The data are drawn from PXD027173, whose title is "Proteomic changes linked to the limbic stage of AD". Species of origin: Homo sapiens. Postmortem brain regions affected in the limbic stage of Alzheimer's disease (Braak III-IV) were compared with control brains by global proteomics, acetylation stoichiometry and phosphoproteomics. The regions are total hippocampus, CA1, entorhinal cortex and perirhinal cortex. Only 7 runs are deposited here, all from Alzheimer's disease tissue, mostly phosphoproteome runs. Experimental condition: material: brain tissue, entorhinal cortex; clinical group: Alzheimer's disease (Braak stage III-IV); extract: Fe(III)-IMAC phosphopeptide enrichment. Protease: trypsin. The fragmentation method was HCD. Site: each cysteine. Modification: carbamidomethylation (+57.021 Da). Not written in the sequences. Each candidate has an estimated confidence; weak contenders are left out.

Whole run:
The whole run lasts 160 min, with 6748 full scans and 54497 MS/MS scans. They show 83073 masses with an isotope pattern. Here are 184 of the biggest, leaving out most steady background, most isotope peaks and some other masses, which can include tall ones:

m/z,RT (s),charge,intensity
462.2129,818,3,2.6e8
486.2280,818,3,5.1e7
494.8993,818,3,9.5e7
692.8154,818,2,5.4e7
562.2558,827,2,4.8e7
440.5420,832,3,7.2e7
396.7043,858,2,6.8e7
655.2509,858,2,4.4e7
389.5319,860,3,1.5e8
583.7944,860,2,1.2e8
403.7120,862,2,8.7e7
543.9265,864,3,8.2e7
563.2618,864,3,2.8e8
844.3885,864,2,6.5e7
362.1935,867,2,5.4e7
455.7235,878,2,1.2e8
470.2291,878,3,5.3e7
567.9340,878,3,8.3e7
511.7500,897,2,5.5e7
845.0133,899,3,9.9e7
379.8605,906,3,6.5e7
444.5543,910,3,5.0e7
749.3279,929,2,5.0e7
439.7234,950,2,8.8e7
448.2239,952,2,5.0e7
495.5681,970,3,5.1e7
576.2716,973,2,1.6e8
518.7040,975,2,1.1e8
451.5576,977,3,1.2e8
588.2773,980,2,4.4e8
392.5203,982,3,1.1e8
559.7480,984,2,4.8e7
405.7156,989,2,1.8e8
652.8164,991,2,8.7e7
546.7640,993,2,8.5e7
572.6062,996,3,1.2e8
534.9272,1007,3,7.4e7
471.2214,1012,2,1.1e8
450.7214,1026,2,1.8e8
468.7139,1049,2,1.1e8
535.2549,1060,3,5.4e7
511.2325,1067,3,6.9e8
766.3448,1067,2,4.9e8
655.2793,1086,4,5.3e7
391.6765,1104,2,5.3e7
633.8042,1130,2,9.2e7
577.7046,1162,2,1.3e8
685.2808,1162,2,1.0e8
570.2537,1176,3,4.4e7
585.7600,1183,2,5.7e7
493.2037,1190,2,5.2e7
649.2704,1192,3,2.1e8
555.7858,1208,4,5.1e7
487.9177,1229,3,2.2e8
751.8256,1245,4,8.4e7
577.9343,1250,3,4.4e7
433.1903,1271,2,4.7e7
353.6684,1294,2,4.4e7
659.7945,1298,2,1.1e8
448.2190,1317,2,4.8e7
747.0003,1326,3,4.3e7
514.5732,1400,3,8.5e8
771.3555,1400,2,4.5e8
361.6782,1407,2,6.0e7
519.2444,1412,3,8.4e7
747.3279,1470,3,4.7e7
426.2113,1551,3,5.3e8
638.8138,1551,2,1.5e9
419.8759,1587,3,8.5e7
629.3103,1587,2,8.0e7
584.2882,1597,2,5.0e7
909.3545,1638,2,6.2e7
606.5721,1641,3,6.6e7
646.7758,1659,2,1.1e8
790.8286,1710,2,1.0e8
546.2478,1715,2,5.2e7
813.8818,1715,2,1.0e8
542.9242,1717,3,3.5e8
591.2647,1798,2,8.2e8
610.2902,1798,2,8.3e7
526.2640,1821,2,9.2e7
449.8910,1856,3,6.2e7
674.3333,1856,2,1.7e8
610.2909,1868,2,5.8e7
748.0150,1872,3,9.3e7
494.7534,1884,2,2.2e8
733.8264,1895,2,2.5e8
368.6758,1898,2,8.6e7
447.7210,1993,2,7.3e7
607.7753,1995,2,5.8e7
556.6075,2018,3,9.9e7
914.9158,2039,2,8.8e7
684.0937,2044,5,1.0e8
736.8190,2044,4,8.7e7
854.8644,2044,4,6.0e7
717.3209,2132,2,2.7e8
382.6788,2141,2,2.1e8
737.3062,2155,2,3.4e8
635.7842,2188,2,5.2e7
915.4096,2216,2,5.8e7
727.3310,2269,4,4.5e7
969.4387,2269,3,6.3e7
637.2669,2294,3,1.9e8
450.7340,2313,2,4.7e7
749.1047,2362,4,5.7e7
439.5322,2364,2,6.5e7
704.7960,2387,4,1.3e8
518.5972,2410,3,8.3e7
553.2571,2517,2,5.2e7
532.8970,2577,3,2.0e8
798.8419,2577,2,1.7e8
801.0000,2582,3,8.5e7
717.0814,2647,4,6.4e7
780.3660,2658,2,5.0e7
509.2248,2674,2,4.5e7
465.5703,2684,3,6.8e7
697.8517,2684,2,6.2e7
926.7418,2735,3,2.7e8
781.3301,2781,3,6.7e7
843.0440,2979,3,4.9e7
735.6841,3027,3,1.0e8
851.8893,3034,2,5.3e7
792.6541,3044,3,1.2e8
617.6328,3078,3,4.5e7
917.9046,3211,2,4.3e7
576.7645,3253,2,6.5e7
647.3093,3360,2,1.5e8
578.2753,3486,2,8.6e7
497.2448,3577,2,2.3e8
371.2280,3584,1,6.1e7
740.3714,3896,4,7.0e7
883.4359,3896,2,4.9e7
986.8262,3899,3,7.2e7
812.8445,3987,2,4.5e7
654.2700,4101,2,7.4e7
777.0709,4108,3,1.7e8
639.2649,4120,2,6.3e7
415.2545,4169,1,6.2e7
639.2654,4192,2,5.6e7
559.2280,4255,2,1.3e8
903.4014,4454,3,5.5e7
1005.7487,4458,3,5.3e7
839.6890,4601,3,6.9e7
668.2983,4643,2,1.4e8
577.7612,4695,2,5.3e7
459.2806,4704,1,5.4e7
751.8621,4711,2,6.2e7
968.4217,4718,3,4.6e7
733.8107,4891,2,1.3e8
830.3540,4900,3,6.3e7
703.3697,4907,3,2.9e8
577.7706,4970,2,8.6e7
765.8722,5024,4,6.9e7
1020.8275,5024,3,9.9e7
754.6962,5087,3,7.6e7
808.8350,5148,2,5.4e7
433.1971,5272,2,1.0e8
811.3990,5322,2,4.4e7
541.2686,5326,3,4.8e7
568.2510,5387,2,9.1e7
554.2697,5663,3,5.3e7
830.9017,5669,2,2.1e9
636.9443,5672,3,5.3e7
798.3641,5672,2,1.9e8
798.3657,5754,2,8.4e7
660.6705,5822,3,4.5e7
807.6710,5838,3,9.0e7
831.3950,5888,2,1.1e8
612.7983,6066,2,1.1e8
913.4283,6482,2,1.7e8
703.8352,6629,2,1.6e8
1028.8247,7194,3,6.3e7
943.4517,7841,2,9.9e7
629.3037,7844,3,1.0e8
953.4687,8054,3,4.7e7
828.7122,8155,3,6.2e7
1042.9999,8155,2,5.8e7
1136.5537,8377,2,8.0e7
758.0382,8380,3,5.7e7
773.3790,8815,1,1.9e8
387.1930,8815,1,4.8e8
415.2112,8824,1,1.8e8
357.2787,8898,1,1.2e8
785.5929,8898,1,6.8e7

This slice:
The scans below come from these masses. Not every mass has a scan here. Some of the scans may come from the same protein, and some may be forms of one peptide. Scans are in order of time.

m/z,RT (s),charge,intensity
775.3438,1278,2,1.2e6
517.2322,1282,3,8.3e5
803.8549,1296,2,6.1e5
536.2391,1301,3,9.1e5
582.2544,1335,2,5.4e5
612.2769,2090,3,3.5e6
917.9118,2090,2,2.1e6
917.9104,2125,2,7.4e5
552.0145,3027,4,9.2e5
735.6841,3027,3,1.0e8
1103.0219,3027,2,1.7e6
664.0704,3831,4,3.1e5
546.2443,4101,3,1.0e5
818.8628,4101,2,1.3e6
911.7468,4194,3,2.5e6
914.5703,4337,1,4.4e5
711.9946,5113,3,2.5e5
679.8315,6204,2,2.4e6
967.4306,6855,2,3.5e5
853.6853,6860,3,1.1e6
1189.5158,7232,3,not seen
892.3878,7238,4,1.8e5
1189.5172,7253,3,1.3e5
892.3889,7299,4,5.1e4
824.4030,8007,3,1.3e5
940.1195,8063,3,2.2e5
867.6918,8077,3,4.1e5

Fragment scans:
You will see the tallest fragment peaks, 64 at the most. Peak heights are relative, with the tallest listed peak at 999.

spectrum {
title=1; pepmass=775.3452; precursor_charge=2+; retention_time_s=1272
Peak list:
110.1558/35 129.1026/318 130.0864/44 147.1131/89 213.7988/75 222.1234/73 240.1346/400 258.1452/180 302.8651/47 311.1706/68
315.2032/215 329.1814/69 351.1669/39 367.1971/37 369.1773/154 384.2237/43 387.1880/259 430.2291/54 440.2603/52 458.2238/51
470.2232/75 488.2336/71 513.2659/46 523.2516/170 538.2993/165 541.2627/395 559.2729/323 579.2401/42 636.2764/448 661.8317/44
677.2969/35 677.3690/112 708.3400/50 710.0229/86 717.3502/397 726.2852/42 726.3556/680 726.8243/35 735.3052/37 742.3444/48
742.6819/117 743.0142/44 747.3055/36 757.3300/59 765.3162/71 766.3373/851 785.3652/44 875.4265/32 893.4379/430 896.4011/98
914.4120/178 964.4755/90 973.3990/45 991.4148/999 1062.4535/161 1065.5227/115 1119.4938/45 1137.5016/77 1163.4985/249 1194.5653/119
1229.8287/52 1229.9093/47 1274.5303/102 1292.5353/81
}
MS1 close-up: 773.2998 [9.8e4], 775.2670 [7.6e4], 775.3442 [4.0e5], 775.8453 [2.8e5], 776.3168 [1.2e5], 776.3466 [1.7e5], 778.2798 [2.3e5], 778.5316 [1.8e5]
Peaks accounted for:
147.1131  y1
315.2032  y3
636.2764  y6
765.3162  y7
991.4148  y9
1062.4535  y10
1163.4985  y11
1292.5353  y12
258.1452  b2
387.1880  b3
488.2336  b4
559.2729  b5
785.3652  b7
914.4120  b8
129.1026  y1-H2O
130.0864  y1-NH3
384.2237  y4-H3PO4
538.2993  y6-H3PO4
747.3055  y7-H2O
893.4379  y9-H3PO4
973.3990  y9-H2O
964.4755  y10-H3PO4
1065.5227  y11-H3PO4
1194.5653  y12-H3PO4
1274.5303  y12-H2O
661.8317  y13-H3PO4²⁺
240.1346  b2-H2O
369.1773  b3-H2O
470.2232  b4-H2O
541.2627  b5-H2O
896.4011  b8-H2O
1137.5016  b11-H3PO4
726.3556  parent-H3PO4²⁺
766.3373  parent-H2O²⁺
430.2291  internal-KETA
Putative peptide: EKETAPEEPGS[Phospho]PAK
Confidence in the match: 99%

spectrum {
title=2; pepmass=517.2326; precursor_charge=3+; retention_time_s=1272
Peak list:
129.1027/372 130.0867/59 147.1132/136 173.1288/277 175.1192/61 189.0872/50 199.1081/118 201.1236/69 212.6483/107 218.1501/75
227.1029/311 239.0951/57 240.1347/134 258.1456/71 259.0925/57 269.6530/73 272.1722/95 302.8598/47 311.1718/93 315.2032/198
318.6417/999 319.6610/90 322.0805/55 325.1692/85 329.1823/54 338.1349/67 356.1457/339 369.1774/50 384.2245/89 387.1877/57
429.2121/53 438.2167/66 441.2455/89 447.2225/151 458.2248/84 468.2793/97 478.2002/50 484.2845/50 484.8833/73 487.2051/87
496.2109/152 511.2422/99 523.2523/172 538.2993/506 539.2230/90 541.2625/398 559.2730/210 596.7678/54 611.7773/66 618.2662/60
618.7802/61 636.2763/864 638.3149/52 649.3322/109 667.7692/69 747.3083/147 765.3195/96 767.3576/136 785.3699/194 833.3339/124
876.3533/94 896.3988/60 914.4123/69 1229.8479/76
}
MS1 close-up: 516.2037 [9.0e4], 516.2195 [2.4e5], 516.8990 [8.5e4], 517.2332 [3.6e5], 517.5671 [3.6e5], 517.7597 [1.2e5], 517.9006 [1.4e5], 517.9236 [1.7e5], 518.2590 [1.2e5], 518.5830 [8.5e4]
Same neutral mass as scan 1, in a different charge state and at about the same time. Recurring here: scan 1's b3, b5, b7, b8, y1, y3, y6 and y7.
Peaks accounted for:
147.1132  y1
218.1501  y2
315.2032  y3
539.2230  y5
636.2763  y6
318.6417  y6²⁺
765.3195  y7
496.2109  y9²⁺
258.1456  b2
387.1877  b3
559.2730  b5
785.3699  b7
914.4123  b8
129.1027  y1-H2O
130.0867  y1-NH3
201.1236  y2-NH3
384.2245  y4-H3PO4
441.2455  y5-H3PO4
538.2993  y6-H3PO4
618.2662  y6-H2O
269.6530  y6-H3PO4²⁺
747.3083  y7-H2O
876.3533  y8-H2O
447.2225  y9-H3PO4²⁺
487.2051  y9-H2O²⁺
240.1347  b2-H2O
369.1774  b3-H2O
541.2625  b5-H2O
638.3149  b6-H2O
319.6610  b6-H2O²⁺
767.3576  b7-H2O
896.3988  b8-H2O
199.1081  internal-PE-CO
227.1029  internal-PE
259.0925  internal-EE
322.0805  internal-PGS[Phospho]
338.1349  internal-PEE-H2O
356.1457  internal-PEE
Putative peptide: EKETAPEEPGS[Phospho]PAK
Confidence in the match: 99%

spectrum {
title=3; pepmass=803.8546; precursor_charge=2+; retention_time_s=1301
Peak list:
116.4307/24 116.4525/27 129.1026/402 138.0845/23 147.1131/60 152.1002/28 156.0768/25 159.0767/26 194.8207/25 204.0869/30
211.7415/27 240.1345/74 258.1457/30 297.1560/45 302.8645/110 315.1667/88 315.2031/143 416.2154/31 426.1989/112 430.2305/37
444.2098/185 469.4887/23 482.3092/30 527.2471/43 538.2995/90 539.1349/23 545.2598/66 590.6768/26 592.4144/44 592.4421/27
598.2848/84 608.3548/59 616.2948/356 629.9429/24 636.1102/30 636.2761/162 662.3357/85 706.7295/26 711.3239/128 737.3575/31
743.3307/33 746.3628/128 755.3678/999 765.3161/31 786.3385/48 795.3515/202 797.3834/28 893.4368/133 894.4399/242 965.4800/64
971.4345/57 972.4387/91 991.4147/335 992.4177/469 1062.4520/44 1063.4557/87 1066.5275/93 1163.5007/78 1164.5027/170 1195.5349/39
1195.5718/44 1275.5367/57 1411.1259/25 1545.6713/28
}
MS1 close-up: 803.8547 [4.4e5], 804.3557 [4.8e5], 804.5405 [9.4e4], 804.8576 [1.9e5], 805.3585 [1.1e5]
Compared with scan 2, this peptide measures about 57.02 Da heavier. The peaks in common include scan 2's y1, y3, y6 and y7. Shifted by that mass: that scan's b2 to 315.1667 (b3 here), b3 to 444.2098 (b4 here), b5 to 616.2948 (b6 here), b8 to 971.4345 (b9 here).
Peaks accounted for:
147.1131  y1
315.2031  y3
636.2761  y6
765.3161  y7
991.4147  y9
1062.4520  y10
1163.5007  y11
315.1667  b3
444.2098  b4
545.2598  b5
616.2948  b6
971.4345  b9
129.1026  y1-H2O
538.2995  y6-H3PO4
893.4368  y9-H3PO4
297.1560  b3-H2O
426.1989  b4-H2O
527.2471  b5-H2O
598.2848  b6-H2O
159.0767  a2
416.2154  a4
430.2305  internal-KETA
Putative peptide: GEKETAPEEPGS[Phospho]PAK
Confidence in the match: 99%

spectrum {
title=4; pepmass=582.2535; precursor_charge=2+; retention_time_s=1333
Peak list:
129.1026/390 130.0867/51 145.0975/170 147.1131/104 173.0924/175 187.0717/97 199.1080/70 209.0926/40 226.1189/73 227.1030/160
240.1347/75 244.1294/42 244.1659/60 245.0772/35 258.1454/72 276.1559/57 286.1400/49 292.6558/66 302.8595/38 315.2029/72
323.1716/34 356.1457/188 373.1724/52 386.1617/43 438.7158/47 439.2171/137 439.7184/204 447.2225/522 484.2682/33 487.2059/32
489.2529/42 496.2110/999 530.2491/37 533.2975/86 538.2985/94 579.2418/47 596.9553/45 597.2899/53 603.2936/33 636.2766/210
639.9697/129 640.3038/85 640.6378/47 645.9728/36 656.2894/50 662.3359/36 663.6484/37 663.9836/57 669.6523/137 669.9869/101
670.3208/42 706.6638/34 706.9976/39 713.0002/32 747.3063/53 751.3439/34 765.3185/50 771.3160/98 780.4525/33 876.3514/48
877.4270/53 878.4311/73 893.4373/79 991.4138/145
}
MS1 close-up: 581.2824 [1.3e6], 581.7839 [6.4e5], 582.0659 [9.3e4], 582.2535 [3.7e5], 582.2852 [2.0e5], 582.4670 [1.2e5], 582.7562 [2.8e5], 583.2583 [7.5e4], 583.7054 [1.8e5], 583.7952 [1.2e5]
Compared with scan 1, the neutral mass is about 386.18 Da lighter. Shared peaks include scan 1's y1, y3, y6, y7 and y9. Moved by the same mass: that scan's b5 to 173.0924 (b2 here).
Peaks accounted for:
147.1131  y1
315.2029  y3
636.2766  y6
765.3185  y7
991.4138  y9
496.2110  y9²⁺
173.0924  b2
129.1026  y1-H2O
130.0867  y1-NH3
538.2985  y6-H3PO4
747.3063  y7-H2O
876.3514  y8-H2O
893.4373  y9-H3PO4
447.2225  y9-H3PO4²⁺
487.2059  y9-H2O²⁺
145.0975  a2
199.1080  internal-PE-CO
209.0926  internal-PE-H2O
227.1030  internal-PE
356.1457  internal-PEE
Putative peptide: TAPEEPGS[Phospho]PAK
Confidence in the match: 99%

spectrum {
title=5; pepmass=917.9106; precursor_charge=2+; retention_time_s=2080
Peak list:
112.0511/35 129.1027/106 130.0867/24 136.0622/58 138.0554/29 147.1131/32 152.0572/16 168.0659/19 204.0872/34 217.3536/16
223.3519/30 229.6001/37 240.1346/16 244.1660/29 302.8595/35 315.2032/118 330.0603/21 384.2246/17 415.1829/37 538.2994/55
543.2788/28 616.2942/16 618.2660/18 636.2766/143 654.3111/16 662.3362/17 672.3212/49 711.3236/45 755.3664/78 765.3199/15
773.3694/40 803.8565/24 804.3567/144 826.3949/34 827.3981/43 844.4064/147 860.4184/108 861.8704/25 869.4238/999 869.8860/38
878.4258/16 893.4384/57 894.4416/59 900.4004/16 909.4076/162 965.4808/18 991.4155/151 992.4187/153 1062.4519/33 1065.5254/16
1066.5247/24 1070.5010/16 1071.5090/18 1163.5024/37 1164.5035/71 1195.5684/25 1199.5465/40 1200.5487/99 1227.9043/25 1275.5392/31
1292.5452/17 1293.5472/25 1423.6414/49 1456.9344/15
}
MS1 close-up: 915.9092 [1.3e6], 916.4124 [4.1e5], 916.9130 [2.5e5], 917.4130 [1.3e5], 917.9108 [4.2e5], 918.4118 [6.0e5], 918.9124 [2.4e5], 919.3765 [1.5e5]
Compared with scan 3, the neutral mass is about 228.11 Da heavier. Shared peaks include scan 3's y1, y3, y6, y7, y9, y10 and y11. Shifted by that mass: that scan's b3 to 543.2788 (b5 here), b4 to 672.3212 (b6 here), b5 to 773.3694 (b7 here), b6 to 844.4064 (b8 here), b9 to 1199.5465 (b11 here).
Peaks accounted for:
147.1131  y1
315.2032  y3
636.2766  y6
765.3199  y7
991.4155  y9
1062.4519  y10
1163.5024  y11
1292.5452  y12
803.8565  y15²⁺
415.1829  b4
543.2788  b5
672.3212  b6
773.3694  b7
844.4064  b8
1070.5010  b10
1199.5465  b11
129.1027  y1-H2O
130.0867  y1-NH3
384.2246  y4-H3PO4
538.2994  y6-H3PO4
618.2660  y6-H2O
893.4384  y9-H3PO4
1065.5254  y11-H3PO4
654.3111  b6-H2O
826.3949  b8-H2O
894.4416  y9-H3PO4+i
992.4187  y9+i
1071.5090  b10+i
1293.5472  y12+i
Putative peptide: LDGEKETAPEEPGS[Phospho]PAK
Confidence in the match: 99%

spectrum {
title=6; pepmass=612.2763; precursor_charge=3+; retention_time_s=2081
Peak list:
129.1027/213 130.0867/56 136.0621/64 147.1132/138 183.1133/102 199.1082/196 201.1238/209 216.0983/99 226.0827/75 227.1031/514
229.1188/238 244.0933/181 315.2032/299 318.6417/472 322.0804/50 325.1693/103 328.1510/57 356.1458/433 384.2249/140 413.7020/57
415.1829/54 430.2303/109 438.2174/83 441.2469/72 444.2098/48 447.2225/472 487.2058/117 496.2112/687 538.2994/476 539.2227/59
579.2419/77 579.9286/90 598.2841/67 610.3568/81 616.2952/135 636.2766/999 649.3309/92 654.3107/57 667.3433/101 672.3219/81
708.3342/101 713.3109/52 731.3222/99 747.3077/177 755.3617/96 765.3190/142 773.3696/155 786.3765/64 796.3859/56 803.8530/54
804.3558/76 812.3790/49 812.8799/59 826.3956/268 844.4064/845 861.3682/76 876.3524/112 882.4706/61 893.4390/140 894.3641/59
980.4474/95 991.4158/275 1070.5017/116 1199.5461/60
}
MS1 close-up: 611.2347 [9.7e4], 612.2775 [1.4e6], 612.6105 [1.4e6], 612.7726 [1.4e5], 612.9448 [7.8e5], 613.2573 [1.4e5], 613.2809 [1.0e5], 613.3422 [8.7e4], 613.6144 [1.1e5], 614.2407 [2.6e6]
The same neutral mass as scan 5, in a different charge state and at about the same time. Shared peaks include that scan's b10, b11, y1, y3, y6, y7, y9 and y15²⁺.
Peaks accounted for:
147.1132  y1
315.2032  y3
539.2227  y5
636.2766  y6
318.6417  y6²⁺
765.3190  y7
894.3641  y8
991.4158  y9
496.2112  y9²⁺
803.8530  y15²⁺
861.3682  y16²⁺
229.1188  b2
415.1829  b4
672.3219  b6
773.3696  b7
844.4064  b8
1070.5017  b10
1199.5461  b11
129.1027  y1-H2O
130.0867  y1-NH3
384.2249  y4-H3PO4
441.2469  y5-H3PO4
538.2994  y6-H3PO4
667.3433  y7-H3PO4
747.3077  y7-H2O
796.3859  y8-H3PO4
876.3524  y8-H2O
893.4390  y9-H3PO4
447.2225  y9-H3PO4²⁺
487.2058  y9-H2O²⁺
812.3790  y16-H3PO4²⁺
654.3107  b6-H2O
328.1510  b6-NH3²⁺
755.3617  b7-H2O
826.3956  b8-H2O
413.7020  b8-H2O²⁺
201.1238  a2
199.1082  internal-PE-CO
227.1031  internal-PE
322.0804  internal-PGS[Phospho]
356.1458  internal-PEE
430.2303  internal-KETA
444.2098  internal-GEKE
804.3558  y15²⁺+i
812.8799  y16-H3PO4²⁺+i
Putative peptide: LDGEKETAPEEPGS[Phospho]PAK
Confidence in the match: 99%

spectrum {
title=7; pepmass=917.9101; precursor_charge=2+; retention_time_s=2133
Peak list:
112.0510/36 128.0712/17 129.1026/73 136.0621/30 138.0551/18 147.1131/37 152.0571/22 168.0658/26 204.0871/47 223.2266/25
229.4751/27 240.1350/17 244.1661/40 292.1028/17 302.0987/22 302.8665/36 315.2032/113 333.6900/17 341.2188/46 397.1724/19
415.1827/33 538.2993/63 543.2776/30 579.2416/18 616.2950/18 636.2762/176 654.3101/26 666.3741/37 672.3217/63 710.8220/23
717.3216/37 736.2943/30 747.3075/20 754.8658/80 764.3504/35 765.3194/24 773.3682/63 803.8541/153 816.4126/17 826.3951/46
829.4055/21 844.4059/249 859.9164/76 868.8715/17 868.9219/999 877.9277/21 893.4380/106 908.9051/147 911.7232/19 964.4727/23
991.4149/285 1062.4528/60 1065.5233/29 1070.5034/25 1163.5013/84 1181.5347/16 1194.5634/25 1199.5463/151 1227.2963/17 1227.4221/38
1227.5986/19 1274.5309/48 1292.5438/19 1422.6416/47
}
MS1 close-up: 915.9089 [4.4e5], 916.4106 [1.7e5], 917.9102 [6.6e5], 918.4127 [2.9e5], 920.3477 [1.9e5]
Same precursor as scan 5. The peaks in common include that scan's y3, y6, y7, y9, y10, y11, y12 and y15²⁺.
Peaks accounted for:
147.1131  y1
315.2032  y3
636.2762  y6
765.3194  y7
991.4149  y9
1062.4528  y10
1163.5013  y11
1292.5438  y12
710.8220  y13²⁺
803.8541  y15²⁺
415.1827  b4
543.2776  b5
672.3217  b6
773.3682  b7
844.4059  b8
1070.5034  b10
1199.5463  b11
129.1026  y1-H2O
538.2993  y6-H3PO4
747.3075  y7-H2O
893.4380  y9-H3PO4
964.4727  y10-H3PO4
1065.5233  y11-H3PO4
1194.5634  y12-H3PO4
1274.5309  y12-H2O
754.8658  y15-H3PO4²⁺
397.1724  b4-H2O
654.3101  b6-H2O
826.3951  b8-H2O
1181.5347  b11-H2O
1422.6416  b14-H3PO4
816.4126  a8
868.9219  parent-H3PO4²⁺
908.9051  parent-H2O²⁺
302.0987  internal-DGE
Putative peptide: LDGEKETAPEEPGS[Phospho]PAK
Confidence in the match: 99%

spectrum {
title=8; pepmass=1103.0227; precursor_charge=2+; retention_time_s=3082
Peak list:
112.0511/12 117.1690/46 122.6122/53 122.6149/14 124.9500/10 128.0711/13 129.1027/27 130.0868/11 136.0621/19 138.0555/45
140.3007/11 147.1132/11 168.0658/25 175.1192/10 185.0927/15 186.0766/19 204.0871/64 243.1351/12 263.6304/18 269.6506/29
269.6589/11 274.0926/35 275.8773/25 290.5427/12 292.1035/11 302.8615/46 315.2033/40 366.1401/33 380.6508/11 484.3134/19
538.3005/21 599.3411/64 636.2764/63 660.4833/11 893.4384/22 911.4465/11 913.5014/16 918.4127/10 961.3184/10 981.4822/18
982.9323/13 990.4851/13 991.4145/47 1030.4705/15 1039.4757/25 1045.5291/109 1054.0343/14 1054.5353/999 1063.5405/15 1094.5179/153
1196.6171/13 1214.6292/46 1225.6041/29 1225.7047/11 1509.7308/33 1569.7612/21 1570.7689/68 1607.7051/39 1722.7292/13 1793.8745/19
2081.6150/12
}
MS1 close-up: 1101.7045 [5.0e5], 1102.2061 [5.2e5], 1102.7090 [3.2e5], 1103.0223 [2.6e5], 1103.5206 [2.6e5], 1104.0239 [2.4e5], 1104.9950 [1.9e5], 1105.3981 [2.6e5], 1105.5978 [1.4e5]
Against scan 6, this peptide measures about 370.22 Da heavier. Shared peaks include that scan's y1, y3, y6 and y9. Shifted by that mass: that scan's b2 to 599.3411 (b5 here), b8 to 1214.6292 (b11 here), b11 to 1569.7612 (b14 here).
Peaks accounted for:
147.1132  y1
315.2033  y3
636.2764  y6
991.4145  y9
484.3134  b4
599.3411  b5
913.5014  b8
1214.6292  b11
1569.7612  b14
129.1027  y1-H2O
130.0868  y1-NH3
538.3005  y6-H3PO4
893.4384  y9-H3PO4
1030.4705  y19-NH3²⁺
1196.6171  b11-H2O
1054.0343  parent-H3PO4²⁺
1094.5179  parent-NH3²⁺
Putative peptide: KLELDGEKETAPEEPGS[Phospho]PAK
Confidence in the match: 90%

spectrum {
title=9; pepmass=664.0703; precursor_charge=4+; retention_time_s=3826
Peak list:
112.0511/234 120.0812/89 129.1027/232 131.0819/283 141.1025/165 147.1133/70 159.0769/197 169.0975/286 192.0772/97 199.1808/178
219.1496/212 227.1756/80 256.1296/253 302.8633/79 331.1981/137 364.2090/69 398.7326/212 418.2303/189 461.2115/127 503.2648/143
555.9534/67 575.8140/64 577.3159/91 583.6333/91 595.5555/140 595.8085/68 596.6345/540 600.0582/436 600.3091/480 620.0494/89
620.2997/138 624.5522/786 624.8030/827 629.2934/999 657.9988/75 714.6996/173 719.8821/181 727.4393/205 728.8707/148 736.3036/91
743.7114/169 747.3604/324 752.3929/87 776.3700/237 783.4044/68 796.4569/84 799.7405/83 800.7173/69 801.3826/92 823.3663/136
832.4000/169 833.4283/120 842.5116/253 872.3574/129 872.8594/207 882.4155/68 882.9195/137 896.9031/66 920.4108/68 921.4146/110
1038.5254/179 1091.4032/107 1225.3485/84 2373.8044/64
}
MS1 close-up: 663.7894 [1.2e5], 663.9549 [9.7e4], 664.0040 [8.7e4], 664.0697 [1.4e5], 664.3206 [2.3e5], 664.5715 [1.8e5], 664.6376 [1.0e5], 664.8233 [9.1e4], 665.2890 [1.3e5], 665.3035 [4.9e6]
Peaks accounted for:
147.1133  y1
331.1981  y3
418.2303  y4
727.4393  y7
583.6333  y16³⁺
747.3604  y20³⁺
776.3700  y21³⁺
832.4000  y23³⁺
624.5522  y23⁴⁺
159.0769  b2
256.1296  b3
129.1027  y1-H2O
796.4569  y8-H3PO4
398.7326  y8-H3PO4²⁺
131.0819  a2
624.8030  y23⁴⁺+i
Putative peptide: SAPASPVQS[Phospho]PAKEAETKS[Phospho]PLVSPSK
Confidence in the match: 50%
Close rivals: SAPAS[Phospho]PVQSPAKEAETKS[Phospho]PLVSPSK 30%; SAPASPVQSPAKEAET[Phospho]KS[Phospho]PLVSPSK 5%
The site of the modification is ambiguous.

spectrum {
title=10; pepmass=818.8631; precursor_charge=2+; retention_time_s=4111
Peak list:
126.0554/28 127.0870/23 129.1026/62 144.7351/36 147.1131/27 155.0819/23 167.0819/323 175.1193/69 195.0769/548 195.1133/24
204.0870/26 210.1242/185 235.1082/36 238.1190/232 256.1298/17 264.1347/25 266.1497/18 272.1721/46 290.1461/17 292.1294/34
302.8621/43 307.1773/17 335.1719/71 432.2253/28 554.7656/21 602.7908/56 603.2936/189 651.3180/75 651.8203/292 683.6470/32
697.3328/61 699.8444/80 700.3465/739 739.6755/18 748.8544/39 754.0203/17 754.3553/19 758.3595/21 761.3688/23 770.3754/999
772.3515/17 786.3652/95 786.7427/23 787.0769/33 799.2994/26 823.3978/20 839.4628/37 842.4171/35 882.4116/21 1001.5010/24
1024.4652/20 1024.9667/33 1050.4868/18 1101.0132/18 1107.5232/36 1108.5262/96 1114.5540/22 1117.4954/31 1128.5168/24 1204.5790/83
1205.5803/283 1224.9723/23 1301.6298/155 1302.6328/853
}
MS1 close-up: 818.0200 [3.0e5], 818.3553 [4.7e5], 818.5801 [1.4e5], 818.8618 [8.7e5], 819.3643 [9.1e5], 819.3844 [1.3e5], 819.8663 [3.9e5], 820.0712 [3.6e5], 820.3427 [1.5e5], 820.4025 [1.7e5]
Peaks accounted for:
175.1193  y1
290.1461  y2
697.3328  y5
882.4116  y7
1107.5232  y9
1204.5790  y10
602.7908  y10²⁺
1301.6298  y11
651.3180  y11²⁺
699.8444  y12²⁺
238.1190  b3-H3PO4
335.1719  b4-H3PO4
432.2253  b5-H3PO4
842.4171  b9-H3PO4
Putative peptide: AS[Phospho]PPPPQGQPYFDR
Confidence in the match: 98%

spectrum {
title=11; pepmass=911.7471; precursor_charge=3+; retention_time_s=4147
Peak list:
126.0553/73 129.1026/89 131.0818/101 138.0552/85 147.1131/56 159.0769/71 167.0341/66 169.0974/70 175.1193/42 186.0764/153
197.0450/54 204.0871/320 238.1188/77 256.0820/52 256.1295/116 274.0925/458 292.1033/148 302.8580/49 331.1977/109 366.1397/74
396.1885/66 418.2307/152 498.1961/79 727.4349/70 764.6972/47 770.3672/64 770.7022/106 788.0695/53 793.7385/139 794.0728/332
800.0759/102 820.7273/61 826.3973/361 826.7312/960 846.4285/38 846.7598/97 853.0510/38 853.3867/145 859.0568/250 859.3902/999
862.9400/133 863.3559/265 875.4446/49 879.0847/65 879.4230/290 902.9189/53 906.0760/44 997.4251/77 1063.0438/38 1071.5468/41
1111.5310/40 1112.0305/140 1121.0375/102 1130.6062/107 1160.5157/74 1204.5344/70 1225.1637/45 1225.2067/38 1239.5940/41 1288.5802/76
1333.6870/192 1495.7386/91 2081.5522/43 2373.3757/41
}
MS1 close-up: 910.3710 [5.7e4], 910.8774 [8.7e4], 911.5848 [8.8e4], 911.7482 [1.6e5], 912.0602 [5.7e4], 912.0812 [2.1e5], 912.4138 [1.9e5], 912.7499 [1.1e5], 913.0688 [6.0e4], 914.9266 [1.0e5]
Peaks accounted for:
147.1131  y1
331.1977  y3
418.2307  y4
727.4349  y7
1160.5157  y20²⁺
859.0568  y23³⁺
159.0769  b2
256.1295  b3
129.1026  y1-H2O
1111.5310  y20-H3PO4²⁺
238.1188  b3-H2O
396.1885  b5-H2O
131.0818  a2
879.0847  parent-H3PO4³⁺
906.0760  parent-NH3³⁺
Putative peptide: SAPASPVQS[Phospho]PAKEAET[Phospho]KS[Phospho]PLVSPSK
Confidence in the match: 40%
Close rivals: SAPAS[Phospho]PVQS[Phospho]PAKEAETKS[Phospho]PLVSPSK 20%; SAPAS[Phospho]PVQSPAKEAET[Phospho]KS[Phospho]PLVSPSK 10%
The site of the modification is ambiguous.

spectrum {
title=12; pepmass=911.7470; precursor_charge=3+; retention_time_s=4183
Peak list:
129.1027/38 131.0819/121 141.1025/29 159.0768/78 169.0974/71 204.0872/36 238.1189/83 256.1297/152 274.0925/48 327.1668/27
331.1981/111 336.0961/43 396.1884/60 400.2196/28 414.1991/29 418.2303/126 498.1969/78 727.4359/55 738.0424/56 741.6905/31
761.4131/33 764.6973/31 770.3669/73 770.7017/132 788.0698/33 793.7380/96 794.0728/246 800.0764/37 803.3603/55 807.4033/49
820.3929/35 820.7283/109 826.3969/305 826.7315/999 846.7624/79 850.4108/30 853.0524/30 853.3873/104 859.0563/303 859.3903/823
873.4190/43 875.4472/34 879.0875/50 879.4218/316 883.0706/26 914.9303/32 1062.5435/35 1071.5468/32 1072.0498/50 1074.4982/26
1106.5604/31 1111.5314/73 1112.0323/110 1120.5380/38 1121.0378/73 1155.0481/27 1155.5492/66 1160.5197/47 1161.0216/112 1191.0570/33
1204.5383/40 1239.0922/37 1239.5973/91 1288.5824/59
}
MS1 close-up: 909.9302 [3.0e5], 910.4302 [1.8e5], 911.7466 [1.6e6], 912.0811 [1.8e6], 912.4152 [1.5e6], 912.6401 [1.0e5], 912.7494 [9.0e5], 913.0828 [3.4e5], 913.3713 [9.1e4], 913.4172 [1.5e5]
Peaks accounted for:
331.1981  y3
418.2303  y4
727.4359  y7
914.9303  y16²⁺
1160.5197  y20²⁺
859.0563  y23³⁺
159.0768  b2
256.1297  b3
327.1668  b4
414.1991  b5
129.1027  y1-H2O
400.2196  y4-H2O
1111.5314  y20-H3PO4²⁺
1155.0481  y21-H3PO4²⁺
1239.0922  y23-H3PO4²⁺
238.1189  b3-H2O
396.1884  b5-H2O
807.4033  b9-H3PO4
131.0819  a2
879.0875  parent-H3PO4³⁺
859.3903  y23³⁺+i
1112.0323  y20-H3PO4²⁺+i
1155.5492  y21-H3PO4²⁺+i
1161.0216  y20²⁺+i
1239.5973  y23-H3PO4²⁺+i
Putative peptide: SAPASPVQS[Phospho]PAKEAET[Phospho]KS[Phospho]PLVSPSK
Confidence in the match: 45%

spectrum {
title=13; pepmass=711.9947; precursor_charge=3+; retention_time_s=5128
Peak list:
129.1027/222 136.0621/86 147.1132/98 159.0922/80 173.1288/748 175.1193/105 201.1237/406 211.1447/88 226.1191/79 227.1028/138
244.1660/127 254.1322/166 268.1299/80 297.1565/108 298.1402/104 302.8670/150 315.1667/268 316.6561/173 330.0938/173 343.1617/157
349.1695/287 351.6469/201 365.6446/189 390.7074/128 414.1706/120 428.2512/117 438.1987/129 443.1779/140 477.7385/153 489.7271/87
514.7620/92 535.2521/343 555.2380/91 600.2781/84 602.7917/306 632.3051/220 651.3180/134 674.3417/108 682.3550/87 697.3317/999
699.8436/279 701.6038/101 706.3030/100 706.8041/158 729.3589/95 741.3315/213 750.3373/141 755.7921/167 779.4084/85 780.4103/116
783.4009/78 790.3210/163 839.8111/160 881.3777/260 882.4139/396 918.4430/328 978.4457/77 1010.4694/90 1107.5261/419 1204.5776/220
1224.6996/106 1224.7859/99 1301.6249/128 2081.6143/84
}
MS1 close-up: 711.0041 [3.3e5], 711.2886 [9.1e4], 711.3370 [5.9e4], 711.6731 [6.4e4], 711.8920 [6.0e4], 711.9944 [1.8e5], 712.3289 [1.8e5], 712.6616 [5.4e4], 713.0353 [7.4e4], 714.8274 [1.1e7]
Compared with scan 10, the neutral mass is about 497.25 Da heavier. Shared peaks include scan 10's y5, y7, y9, y10, y10²⁺, y11, y11²⁺ and y12²⁺.
Peaks accounted for:
175.1193  y1
600.2781  y4
697.3317  y5
349.1695  y5²⁺
882.4139  y7
1010.4694  y8
1107.5261  y9
1204.5776  y10
602.7917  y10²⁺
1301.6249  y11
651.3180  y11²⁺
699.8436  y12²⁺
201.1237  b2
918.4430  y17-H3PO4²⁺
173.1288  a2
226.1191  internal-PQ
227.1028  internal-PE
298.1402  internal-PEA
Putative peptide: TVPEAAS[Phospho]PPPPQGQPYFDR
Confidence in the match: 99%

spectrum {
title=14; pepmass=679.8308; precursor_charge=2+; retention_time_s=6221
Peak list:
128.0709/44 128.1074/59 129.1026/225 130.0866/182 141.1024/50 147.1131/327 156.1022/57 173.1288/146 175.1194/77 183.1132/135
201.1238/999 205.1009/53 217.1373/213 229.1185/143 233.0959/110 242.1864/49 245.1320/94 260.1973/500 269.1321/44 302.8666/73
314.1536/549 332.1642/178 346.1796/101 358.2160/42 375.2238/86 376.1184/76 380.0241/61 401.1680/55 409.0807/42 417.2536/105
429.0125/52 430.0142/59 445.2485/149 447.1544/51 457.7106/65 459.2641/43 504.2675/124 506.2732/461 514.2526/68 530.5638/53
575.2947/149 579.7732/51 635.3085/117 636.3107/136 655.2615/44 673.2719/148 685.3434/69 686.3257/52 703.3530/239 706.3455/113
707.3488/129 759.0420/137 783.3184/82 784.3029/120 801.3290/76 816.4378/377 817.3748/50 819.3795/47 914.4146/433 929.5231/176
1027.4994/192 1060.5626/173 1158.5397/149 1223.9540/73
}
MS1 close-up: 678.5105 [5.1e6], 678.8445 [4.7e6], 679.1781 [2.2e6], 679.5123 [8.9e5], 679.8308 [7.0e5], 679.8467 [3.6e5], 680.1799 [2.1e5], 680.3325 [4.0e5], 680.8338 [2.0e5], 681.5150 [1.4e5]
Peaks accounted for:
175.1194  y1
506.2732  y4
673.2719  y5
801.3290  y6
401.1680  y6²⁺
914.4146  y7
457.7106  y7²⁺
1027.4994  y8
514.2526  y8²⁺
1158.5397  y9
579.7732  y9²⁺
201.1238  b2
332.1642  b3
445.2485  b4
575.2947  y5-H3PO4
655.2615  y5-H2O
703.3530  y6-H3PO4
783.3184  y6-H2O
784.3029  y6-NH3
816.4378  y7-H3PO4
929.5231  y8-H3PO4
1060.5626  y9-H3PO4
183.1132  b2-H2O
314.1536  b3-H2O
173.1288  a2
417.2536  a4
205.1009  internal-TM-CO
217.1373  internal-MI-CO
233.0959  internal-TM
245.1320  internal-MI
346.1796  internal-TMI
358.2160  internal-MIL
459.2641  internal-TMIL
Putative peptide: VTMILQS[Phospho]PSFR
Confidence in the match: 98%

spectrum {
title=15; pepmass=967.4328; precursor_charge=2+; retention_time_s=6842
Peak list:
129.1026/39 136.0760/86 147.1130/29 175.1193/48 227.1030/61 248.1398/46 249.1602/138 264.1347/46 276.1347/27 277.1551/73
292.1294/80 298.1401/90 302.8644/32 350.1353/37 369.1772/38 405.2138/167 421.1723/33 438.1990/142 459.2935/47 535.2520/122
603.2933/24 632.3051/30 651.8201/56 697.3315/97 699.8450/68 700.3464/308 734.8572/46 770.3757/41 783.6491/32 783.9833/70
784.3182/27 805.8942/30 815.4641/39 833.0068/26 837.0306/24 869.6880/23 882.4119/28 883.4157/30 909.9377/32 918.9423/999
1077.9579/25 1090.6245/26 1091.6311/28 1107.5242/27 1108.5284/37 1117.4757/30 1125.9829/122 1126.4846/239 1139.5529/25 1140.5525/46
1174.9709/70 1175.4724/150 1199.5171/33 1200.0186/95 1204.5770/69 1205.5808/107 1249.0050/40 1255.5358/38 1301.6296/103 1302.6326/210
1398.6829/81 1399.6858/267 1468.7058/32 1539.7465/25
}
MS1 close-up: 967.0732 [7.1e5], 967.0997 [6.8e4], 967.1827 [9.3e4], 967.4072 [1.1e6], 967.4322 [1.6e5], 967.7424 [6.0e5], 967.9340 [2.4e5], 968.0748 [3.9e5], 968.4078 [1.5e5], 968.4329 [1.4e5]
Relative to scan 13, the neutral mass is about 200.11 Da lighter. Recurring here: scan 13's y1, y5, y7, y9, y10, y11 and y12²⁺.
Peaks accounted for:
175.1193  y1
697.3315  y5
882.4119  y7
1107.5242  y9
1204.5770  y10
1301.6296  y11
1398.6829  y12
699.8450  y12²⁺
227.1030  b2
298.1401  b3
369.1772  b4
438.1990  b5-H3PO4
535.2520  b6-H3PO4
632.3051  b7-H3PO4
1139.5529  b12-H3PO4
136.0760  immonium Y
883.4157  y7+i
1108.5284  y9+i
Putative peptide: PEAAS[Phospho]PPPPQGQPYFDR
Confidence in the match: 99%

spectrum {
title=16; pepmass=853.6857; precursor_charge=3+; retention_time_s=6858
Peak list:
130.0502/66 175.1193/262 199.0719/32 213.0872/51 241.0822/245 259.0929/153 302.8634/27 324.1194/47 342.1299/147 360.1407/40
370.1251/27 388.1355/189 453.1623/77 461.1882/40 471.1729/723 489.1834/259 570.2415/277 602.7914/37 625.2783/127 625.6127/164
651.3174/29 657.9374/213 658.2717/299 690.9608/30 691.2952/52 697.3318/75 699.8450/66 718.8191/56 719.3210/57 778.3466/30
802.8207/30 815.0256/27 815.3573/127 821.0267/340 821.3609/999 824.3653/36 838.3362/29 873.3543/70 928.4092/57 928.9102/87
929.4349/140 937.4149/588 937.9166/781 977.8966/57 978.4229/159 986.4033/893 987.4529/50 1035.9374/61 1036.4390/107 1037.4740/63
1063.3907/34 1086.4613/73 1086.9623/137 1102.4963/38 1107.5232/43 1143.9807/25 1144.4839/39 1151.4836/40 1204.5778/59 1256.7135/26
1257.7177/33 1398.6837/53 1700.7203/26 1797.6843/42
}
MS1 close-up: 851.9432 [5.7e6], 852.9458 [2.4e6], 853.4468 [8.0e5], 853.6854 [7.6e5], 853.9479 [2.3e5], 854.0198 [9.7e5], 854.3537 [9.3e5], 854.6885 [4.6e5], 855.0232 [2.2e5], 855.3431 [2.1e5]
Against scan 13, the neutral mass is about 425.07 Da heavier. The peaks in common include that scan's y1, y5, y9, y10, y10²⁺, y11²⁺ and y12²⁺.
Peaks accounted for:
175.1193  y1
697.3318  y5
1107.5232  y9
1204.5778  y10
602.7914  y10²⁺
651.3174  y11²⁺
1398.6837  y12
699.8450  y12²⁺
199.0719  b2-H3PO4
625.2783  b6-H3PO4
1063.3907  b10-H3PO4
821.0267  parent-H3PO4³⁺
Putative peptide: S[Phospho]EETVPEAAS[Phospho]PPPPQGQPYFDR
Confidence in the match: 70%
Close rivals: SEET[Phospho]VPEAAS[Phospho]PPPPQGQPYFDR 10%; S[Phospho]EET[Phospho]VPEAASPPPPQGQPYFDR 5%
The site of the modification is ambiguous.

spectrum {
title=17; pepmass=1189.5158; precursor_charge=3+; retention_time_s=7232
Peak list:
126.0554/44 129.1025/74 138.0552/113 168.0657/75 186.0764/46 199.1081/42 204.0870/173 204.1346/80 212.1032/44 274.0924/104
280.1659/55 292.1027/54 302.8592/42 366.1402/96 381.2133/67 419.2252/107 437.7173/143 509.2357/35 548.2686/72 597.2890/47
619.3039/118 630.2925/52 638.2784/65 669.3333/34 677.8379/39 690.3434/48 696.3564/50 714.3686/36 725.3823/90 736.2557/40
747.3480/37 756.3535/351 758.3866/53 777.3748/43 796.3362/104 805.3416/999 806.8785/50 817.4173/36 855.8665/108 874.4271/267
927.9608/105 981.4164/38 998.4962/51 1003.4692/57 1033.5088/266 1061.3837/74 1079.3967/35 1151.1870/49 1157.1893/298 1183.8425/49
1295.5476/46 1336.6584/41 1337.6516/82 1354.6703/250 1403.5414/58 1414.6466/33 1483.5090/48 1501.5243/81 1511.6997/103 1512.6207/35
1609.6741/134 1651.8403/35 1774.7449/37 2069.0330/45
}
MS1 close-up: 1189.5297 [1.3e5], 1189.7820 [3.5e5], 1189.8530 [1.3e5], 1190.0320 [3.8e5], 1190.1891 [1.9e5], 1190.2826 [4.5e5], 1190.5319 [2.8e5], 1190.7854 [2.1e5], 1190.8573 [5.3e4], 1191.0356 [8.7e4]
Peaks accounted for:
696.3564  y5
927.9608  y15²⁺
1033.5088  y17²⁺
1501.5243  b13
129.1025  y1-H2O
1403.5414  b13-H3PO4
1483.5090  b13-H2O
1183.8425  parent-NH3³⁺
Putative peptide: GDEDTKDDS[Phospho]EETVPNPFSQLTDQELEEYKK
Confidence in the match: 30%
Close rivals: GDEDT[Phospho]KDDSEETVPNPFSQLTDQELEEYKK 20%; GDEDTKDDSEET[Phospho]VPNPFSQLTDQELEEYKK 10%
The site of the modification is ambiguous.

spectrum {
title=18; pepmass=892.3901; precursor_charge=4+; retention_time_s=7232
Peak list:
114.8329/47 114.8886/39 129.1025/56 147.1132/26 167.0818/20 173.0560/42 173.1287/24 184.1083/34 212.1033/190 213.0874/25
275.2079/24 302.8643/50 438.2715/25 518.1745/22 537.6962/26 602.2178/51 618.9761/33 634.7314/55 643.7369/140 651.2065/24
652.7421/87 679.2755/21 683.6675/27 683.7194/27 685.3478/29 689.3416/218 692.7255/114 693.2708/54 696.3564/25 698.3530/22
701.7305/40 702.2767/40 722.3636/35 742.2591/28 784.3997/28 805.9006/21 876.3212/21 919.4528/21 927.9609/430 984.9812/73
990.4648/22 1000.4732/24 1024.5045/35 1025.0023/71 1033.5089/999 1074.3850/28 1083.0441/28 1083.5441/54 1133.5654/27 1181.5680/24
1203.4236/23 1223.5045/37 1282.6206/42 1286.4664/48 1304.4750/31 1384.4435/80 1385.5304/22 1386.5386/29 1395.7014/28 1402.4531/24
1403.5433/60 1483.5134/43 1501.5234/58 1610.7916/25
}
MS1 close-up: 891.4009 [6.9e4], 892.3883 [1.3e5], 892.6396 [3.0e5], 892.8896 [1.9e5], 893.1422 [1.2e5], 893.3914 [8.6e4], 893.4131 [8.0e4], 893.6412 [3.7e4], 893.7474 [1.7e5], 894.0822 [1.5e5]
Peaks accounted for:
147.1132  y1
275.2079  y2
438.2715  y3
696.3564  y5
1181.5680  y9
1282.6206  y10
1395.7014  y11
698.3530  y11²⁺
1610.7916  y13
805.9006  y13²⁺
927.9609  y15²⁺
618.9761  y15³⁺
984.9812  y16²⁺
1033.5089  y17²⁺
689.3416  y17³⁺
1083.0441  y18²⁺
722.3636  y18³⁺
1133.5654  y19²⁺
173.0560  b2
518.1745  b5
876.3212  b8
651.2065  b11²⁺
1402.4531  b12
701.7305  b12²⁺
1501.5234  b13
129.1025  y1-H2O
919.4528  y15-NH3²⁺
1024.5045  y17-H2O²⁺
1025.0023  y17-NH3²⁺
1074.3850  b10-H3PO4
537.6962  b10-H3PO4²⁺
1203.4236  b11-H3PO4
602.2178  b11-H3PO4²⁺
1304.4750  b12-H3PO4
1384.4435  b12-H2O
652.7421  b12-H3PO4²⁺
692.7255  b12-H2O²⁺
1403.5433  b13-H3PO4
1483.5134  b13-H2O
702.2767  b13-H3PO4²⁺
742.2591  b13-H2O²⁺
184.1083  internal-PN-CO
212.1033  internal-PN
1083.5441  y18²⁺+i
Putative peptide: GDEDTKDDS[Phospho]EETVPNPFSQLTDQELEEYKK
Confidence in the match: 99%

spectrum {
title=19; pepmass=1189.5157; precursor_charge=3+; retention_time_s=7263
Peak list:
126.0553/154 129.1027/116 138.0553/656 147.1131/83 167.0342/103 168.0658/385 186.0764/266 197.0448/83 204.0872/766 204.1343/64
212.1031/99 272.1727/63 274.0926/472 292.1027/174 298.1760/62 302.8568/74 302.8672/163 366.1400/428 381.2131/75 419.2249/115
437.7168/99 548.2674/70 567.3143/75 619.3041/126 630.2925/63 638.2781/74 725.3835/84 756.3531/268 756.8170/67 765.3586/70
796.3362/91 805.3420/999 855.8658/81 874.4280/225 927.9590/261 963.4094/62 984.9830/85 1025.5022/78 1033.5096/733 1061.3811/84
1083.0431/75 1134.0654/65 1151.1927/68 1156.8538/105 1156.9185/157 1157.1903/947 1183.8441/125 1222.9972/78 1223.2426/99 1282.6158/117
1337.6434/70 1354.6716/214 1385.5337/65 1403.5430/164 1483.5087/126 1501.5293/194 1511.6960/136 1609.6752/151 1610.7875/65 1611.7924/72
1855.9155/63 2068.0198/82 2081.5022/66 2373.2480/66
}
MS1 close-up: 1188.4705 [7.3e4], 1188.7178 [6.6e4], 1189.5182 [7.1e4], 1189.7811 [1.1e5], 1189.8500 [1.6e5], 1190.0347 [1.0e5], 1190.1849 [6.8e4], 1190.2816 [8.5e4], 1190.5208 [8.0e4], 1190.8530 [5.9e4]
Peaks accounted for:
147.1131  y1
567.3143  y4
1282.6158  y10
1610.7875  y13
927.9590  y15²⁺
984.9830  y16²⁺
1033.5096  y17²⁺
1083.0431  y18²⁺
1501.5293  b13
129.1027  y1-H2O
1403.5430  b13-H3PO4
1483.5087  b13-H2O
1156.8538  parent-H3PO4³⁺
1183.8441  parent-NH3³⁺
1611.7924  y13+i
Putative peptide: GDEDT[Phospho]KDDSEETVPNPFSQLTDQELEEYKK
Confidence in the match: 50%
Close rivals: GDEDTKDDS[Phospho]EETVPNPFSQLTDQELEEYKK 35%
The site of the modification is ambiguous.

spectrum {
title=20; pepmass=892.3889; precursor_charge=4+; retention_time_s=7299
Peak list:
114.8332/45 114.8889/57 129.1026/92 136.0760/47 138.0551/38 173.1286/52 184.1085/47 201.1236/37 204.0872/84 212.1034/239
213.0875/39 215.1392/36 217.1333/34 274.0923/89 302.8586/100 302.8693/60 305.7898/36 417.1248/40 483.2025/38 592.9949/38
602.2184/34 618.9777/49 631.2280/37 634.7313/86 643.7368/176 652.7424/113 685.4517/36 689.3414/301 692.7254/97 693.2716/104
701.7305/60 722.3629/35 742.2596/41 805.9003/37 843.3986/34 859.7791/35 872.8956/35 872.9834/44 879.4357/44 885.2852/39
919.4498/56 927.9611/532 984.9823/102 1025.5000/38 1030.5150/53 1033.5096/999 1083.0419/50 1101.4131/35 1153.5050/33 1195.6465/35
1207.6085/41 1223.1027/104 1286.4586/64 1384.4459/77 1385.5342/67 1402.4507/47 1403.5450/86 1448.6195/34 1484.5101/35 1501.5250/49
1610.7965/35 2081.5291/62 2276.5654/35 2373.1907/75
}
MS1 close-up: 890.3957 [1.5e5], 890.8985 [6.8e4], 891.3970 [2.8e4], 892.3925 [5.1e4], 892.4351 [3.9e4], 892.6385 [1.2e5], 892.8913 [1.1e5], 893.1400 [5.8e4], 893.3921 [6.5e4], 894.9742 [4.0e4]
Same precursor as scan 18. The peaks in common include that scan's y13²⁺, y15²⁺, y15³⁺, y16²⁺, y17²⁺, y17³⁺, y18²⁺ and y18³⁺.
Peaks accounted for:
1610.7965  y13
805.9003  y13²⁺
879.4357  y14²⁺
927.9611  y15²⁺
618.9777  y15³⁺
984.9823  y16²⁺
1033.5096  y17²⁺
689.3414  y17³⁺
1083.0419  y18²⁺
722.3629  y18³⁺
417.1248  b4
1402.4507  b12
701.7305  b12²⁺
1501.5250  b13
129.1026  y1-H2O
919.4498  y15-NH3²⁺
602.2184  b11-H3PO4²⁺
1384.4459  b12-H2O
652.7424  b12-H3PO4²⁺
692.7254  b12-H2O²⁺
1403.5450  b13-H3PO4
1484.5101  b13-NH3
742.2596  b13-H2O²⁺
173.1286  internal-TV-CO
184.1085  internal-PN-CO
201.1236  internal-TV
212.1034  internal-PN
215.1392  internal-LT
136.0760  immonium Y
Putative peptide: GDEDTKDDS[Phospho]EETVPNPFSQLTDQELEEYKK
Confidence in the match: 60%
Close rivals: GDEDT[Phospho]KDDSEETVPNPFSQLTDQELEEYKK 30%
The site of the modification is ambiguous.

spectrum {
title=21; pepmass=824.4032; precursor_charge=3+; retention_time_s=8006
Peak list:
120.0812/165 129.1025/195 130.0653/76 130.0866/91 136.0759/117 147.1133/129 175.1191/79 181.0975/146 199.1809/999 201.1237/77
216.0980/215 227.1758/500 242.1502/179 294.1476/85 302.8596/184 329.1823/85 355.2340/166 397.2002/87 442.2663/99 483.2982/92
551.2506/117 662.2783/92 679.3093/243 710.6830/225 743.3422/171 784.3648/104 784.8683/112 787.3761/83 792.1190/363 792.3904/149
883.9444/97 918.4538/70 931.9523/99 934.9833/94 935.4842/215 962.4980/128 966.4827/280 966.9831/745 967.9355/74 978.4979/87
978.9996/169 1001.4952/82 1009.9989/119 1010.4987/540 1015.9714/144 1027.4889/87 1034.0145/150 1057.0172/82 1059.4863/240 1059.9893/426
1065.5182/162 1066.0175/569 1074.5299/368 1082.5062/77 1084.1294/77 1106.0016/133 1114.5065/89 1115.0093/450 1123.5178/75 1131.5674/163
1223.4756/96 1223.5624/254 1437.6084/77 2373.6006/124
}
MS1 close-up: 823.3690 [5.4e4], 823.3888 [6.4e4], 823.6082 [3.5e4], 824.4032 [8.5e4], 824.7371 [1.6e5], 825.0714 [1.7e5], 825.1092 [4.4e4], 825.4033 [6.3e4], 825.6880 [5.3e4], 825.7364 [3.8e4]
Peaks accounted for:
147.1133  y1
294.1476  y2
551.2506  y4
679.3093  y5
792.3904  y6
962.4980  y8
227.1758  b2
355.2340  b3
442.2663  b4
129.1025  y1-H2O
130.0866  y1-NH3
662.2783  y5-NH3
966.4827  y16-H3PO4²⁺
1009.9989  y17-H3PO4²⁺
1114.5065  y18-NH3²⁺
199.1809  a2
329.1823  internal-LQS
120.0812  immonium F
Putative peptide: ILQSPS[Phospho]FREELEGLIQEQM[Oxidation]K
Confidence in the match: 90%

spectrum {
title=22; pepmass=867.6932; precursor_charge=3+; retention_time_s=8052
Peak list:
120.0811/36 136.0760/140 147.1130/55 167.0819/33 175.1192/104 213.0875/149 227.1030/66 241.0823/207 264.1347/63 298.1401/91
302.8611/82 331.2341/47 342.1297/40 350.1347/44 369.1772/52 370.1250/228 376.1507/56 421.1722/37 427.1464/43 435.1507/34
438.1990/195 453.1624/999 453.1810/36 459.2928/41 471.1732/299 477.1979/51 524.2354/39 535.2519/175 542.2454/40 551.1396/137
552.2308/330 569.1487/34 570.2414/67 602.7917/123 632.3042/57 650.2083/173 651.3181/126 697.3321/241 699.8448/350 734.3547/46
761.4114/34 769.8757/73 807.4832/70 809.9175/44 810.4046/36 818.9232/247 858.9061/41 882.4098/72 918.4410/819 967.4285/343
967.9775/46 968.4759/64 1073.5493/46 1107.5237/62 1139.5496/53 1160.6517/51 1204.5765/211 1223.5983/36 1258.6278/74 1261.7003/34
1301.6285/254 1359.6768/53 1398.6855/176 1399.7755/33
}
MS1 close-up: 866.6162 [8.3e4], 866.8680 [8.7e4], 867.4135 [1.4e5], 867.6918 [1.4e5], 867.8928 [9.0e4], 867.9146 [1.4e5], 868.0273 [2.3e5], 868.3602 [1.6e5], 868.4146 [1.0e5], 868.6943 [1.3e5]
Against scan 13, this peptide measures about 467.10 Da heavier. Recurring here: scan 13's y5, y7, y9, y10, y10²⁺, y11, y11²⁺ and y12²⁺.
Peaks accounted for:
175.1192  y1
697.3321  y5
882.4098  y7
1107.5237  y9
1204.5765  y10
602.7917  y10²⁺
1301.6285  y11
651.3181  y11²⁺
1398.6855  y12
699.8448  y12²⁺
967.4285  y17²⁺
569.1487  b4
734.3547  y13-H3PO4²⁺
769.8757  y14-H3PO4²⁺
918.4410  y17-H3PO4²⁺
967.9775  y18-H3PO4²⁺
241.0823  b2-H3PO4
370.1250  b3-H3PO4
471.1732  b4-H3PO4
551.1396  b4-H2O
570.2414  b5-H3PO4
650.2083  b5-H2O
227.1030  internal-PE
298.1401  internal-PEA
369.1772  internal-PEAA
120.0811  immonium F
136.0760  immonium Y
968.4759  y18-H3PO4²⁺+i
Putative peptide: [Acetyl]-S[Phospho]EETVPEAAS[Phospho]PPPPQGQPYFDR
Confidence in the match: 99%

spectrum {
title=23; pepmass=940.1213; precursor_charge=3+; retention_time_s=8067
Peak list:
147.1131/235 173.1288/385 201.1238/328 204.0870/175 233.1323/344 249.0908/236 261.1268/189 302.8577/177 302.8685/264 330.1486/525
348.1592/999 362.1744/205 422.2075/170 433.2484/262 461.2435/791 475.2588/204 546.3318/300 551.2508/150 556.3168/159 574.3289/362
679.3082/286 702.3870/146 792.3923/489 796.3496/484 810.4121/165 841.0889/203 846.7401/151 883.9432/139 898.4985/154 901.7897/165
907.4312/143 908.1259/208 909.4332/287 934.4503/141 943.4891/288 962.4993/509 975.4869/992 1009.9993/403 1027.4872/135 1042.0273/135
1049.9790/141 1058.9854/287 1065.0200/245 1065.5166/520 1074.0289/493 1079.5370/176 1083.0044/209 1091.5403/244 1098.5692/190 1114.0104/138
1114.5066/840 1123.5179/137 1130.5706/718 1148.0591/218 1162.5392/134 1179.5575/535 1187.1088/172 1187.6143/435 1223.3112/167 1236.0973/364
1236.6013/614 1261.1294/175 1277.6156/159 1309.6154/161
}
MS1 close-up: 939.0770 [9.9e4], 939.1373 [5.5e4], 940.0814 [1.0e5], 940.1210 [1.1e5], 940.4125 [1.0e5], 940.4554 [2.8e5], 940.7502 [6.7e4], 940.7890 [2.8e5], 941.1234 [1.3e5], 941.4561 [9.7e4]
Relative to scan 21, the neutral mass is about 347.15 Da heavier. Shared peaks include scan 21's y1, y4, y5, y6 and y8. Shifted by that mass: scan 21's b2 to 574.3289 (b5 here), b3 to 702.3870 (b6 here).
Peaks accounted for:
147.1131  y1
422.2075  y3
551.2508  y4
679.3082  y5
792.3923  y6
962.4993  y8
1091.5403  y9
975.4869  y16²⁺
1058.9854  y17²⁺
1179.5575  y19²⁺
1236.0973  y20²⁺
1309.6154  y21²⁺
201.1238  b2
348.1592  b3
461.2435  b4
574.3289  b5
702.3870  b6
898.4985  y8-CH4SO
943.4891  y16-CH4SO²⁺
1009.9993  y17-H3PO4²⁺
1049.9790  y17-H2O²⁺
1074.0289  y18-H3PO4²⁺
1114.0104  y18-H2O²⁺
1114.5066  y18-NH3²⁺
1130.5706  y19-H3PO4²⁺
1187.1088  y20-H3PO4²⁺
1277.6156  y21-CH4SO²⁺
330.1486  b3-H2O
556.3168  b5-H2O
173.1288  a2
433.2484  a4
546.3318  a5
934.4503  parent-NH3³⁺
233.1323  internal-M[Oxidation]I-CO
249.0908  internal-TM[Oxidation]
261.1268  internal-M[Oxidation]I
362.1744  internal-TM[Oxidation]I
475.2588  internal-TM[Oxidation]IL
1187.6143  y20-H3PO4²⁺+i
1236.6013  y20²⁺+i
Putative peptide: VTM[Oxidation]ILQS[Phospho]PSFREELEGLIQEQM[Oxidation]K
Confidence in the match: 98%

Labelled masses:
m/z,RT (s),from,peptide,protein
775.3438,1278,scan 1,EKETAPEEPGS[Phospho]PAK,ADD2
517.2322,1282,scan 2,EKETAPEEPGS[Phospho]PAK,ADD2
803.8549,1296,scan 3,GEKETAPEEPGS[Phospho]PAK,ADD2
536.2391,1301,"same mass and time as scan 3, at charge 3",GEKETAPEEPGS[Phospho]PAK,ADD2
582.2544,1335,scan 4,TAPEEPGS[Phospho]PAK,ADD2
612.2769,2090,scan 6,LDGEKETAPEEPGS[Phospho]PAK,ADD2
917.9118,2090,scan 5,LDGEKETAPEEPGS[Phospho]PAK,ADD2
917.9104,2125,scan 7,LDGEKETAPEEPGS[Phospho]PAK,ADD2
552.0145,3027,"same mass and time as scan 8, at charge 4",KLELDGEKETAPEEPGS[Phospho]PAK,ADD2
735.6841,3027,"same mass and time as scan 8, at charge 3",KLELDGEKETAPEEPGS[Phospho]PAK,ADD2
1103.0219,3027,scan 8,KLELDGEKETAPEEPGS[Phospho]PAK,ADD2
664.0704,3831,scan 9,SAPASPVQS[Phospho]PAKEAETKS[Phospho]PLVSPSK (site uncertain),ADD2
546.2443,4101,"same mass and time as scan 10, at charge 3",AS[Phospho]PPPPQGQPYFDR,ADD2
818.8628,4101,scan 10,AS[Phospho]PPPPQGQPYFDR,ADD2
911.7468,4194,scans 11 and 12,SAPASPVQS[Phospho]PAKEAET[Phospho]KS[Phospho]PLVSPSK (only a guess),"ADD2, if the peptide is right"
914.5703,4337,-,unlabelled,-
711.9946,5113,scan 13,TVPEAAS[Phospho]PPPPQGQPYFDR,ADD2
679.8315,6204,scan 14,VTMILQS[Phospho]PSFR,ADD2
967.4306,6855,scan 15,PEAAS[Phospho]PPPPQGQPYFDR,ADD2
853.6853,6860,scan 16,S[Phospho]EETVPEAAS[Phospho]PPPPQGQPYFDR (site uncertain),ADD2
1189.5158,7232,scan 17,GDEDTKDDS[Phospho]EETVPNPFSQLTDQELEEYKK (only a guess),"ADD2, if the peptide is right"
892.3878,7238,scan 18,GDEDTKDDS[Phospho]EETVPNPFSQLTDQELEEYKK,ADD2
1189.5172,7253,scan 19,GDEDT[Phospho]KDDSEETVPNPFSQLTDQELEEYKK (site uncertain),ADD2
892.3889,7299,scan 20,GDEDTKDDS[Phospho]EETVPNPFSQLTDQELEEYKK (site uncertain),ADD2
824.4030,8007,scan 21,ILQSPS[Phospho]FREELEGLIQEQM[Oxidation]K,ADD2
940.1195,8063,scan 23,VTM[Oxidation]ILQS[Phospho]PSFREELEGLIQEQM[Oxidation]K,ADD2
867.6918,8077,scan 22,[Acetyl]-S[Phospho]EETVPEAAS[Phospho]PPPPQGQPYFDR,ADD2

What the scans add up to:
- Scans 1, 2, 3, 4, 5, 6, 7, 8, 9, 10, 13, 14, 15, 16, 18, 19, 20, 21, 22 and 23: 14 peptides of Beta-adducin (ADD2, P35612). These scans cover residues 2-23, 54-76, 541-570 and 576-620 of its 726 residues. Scans 11, 12 and 17 may belong here too.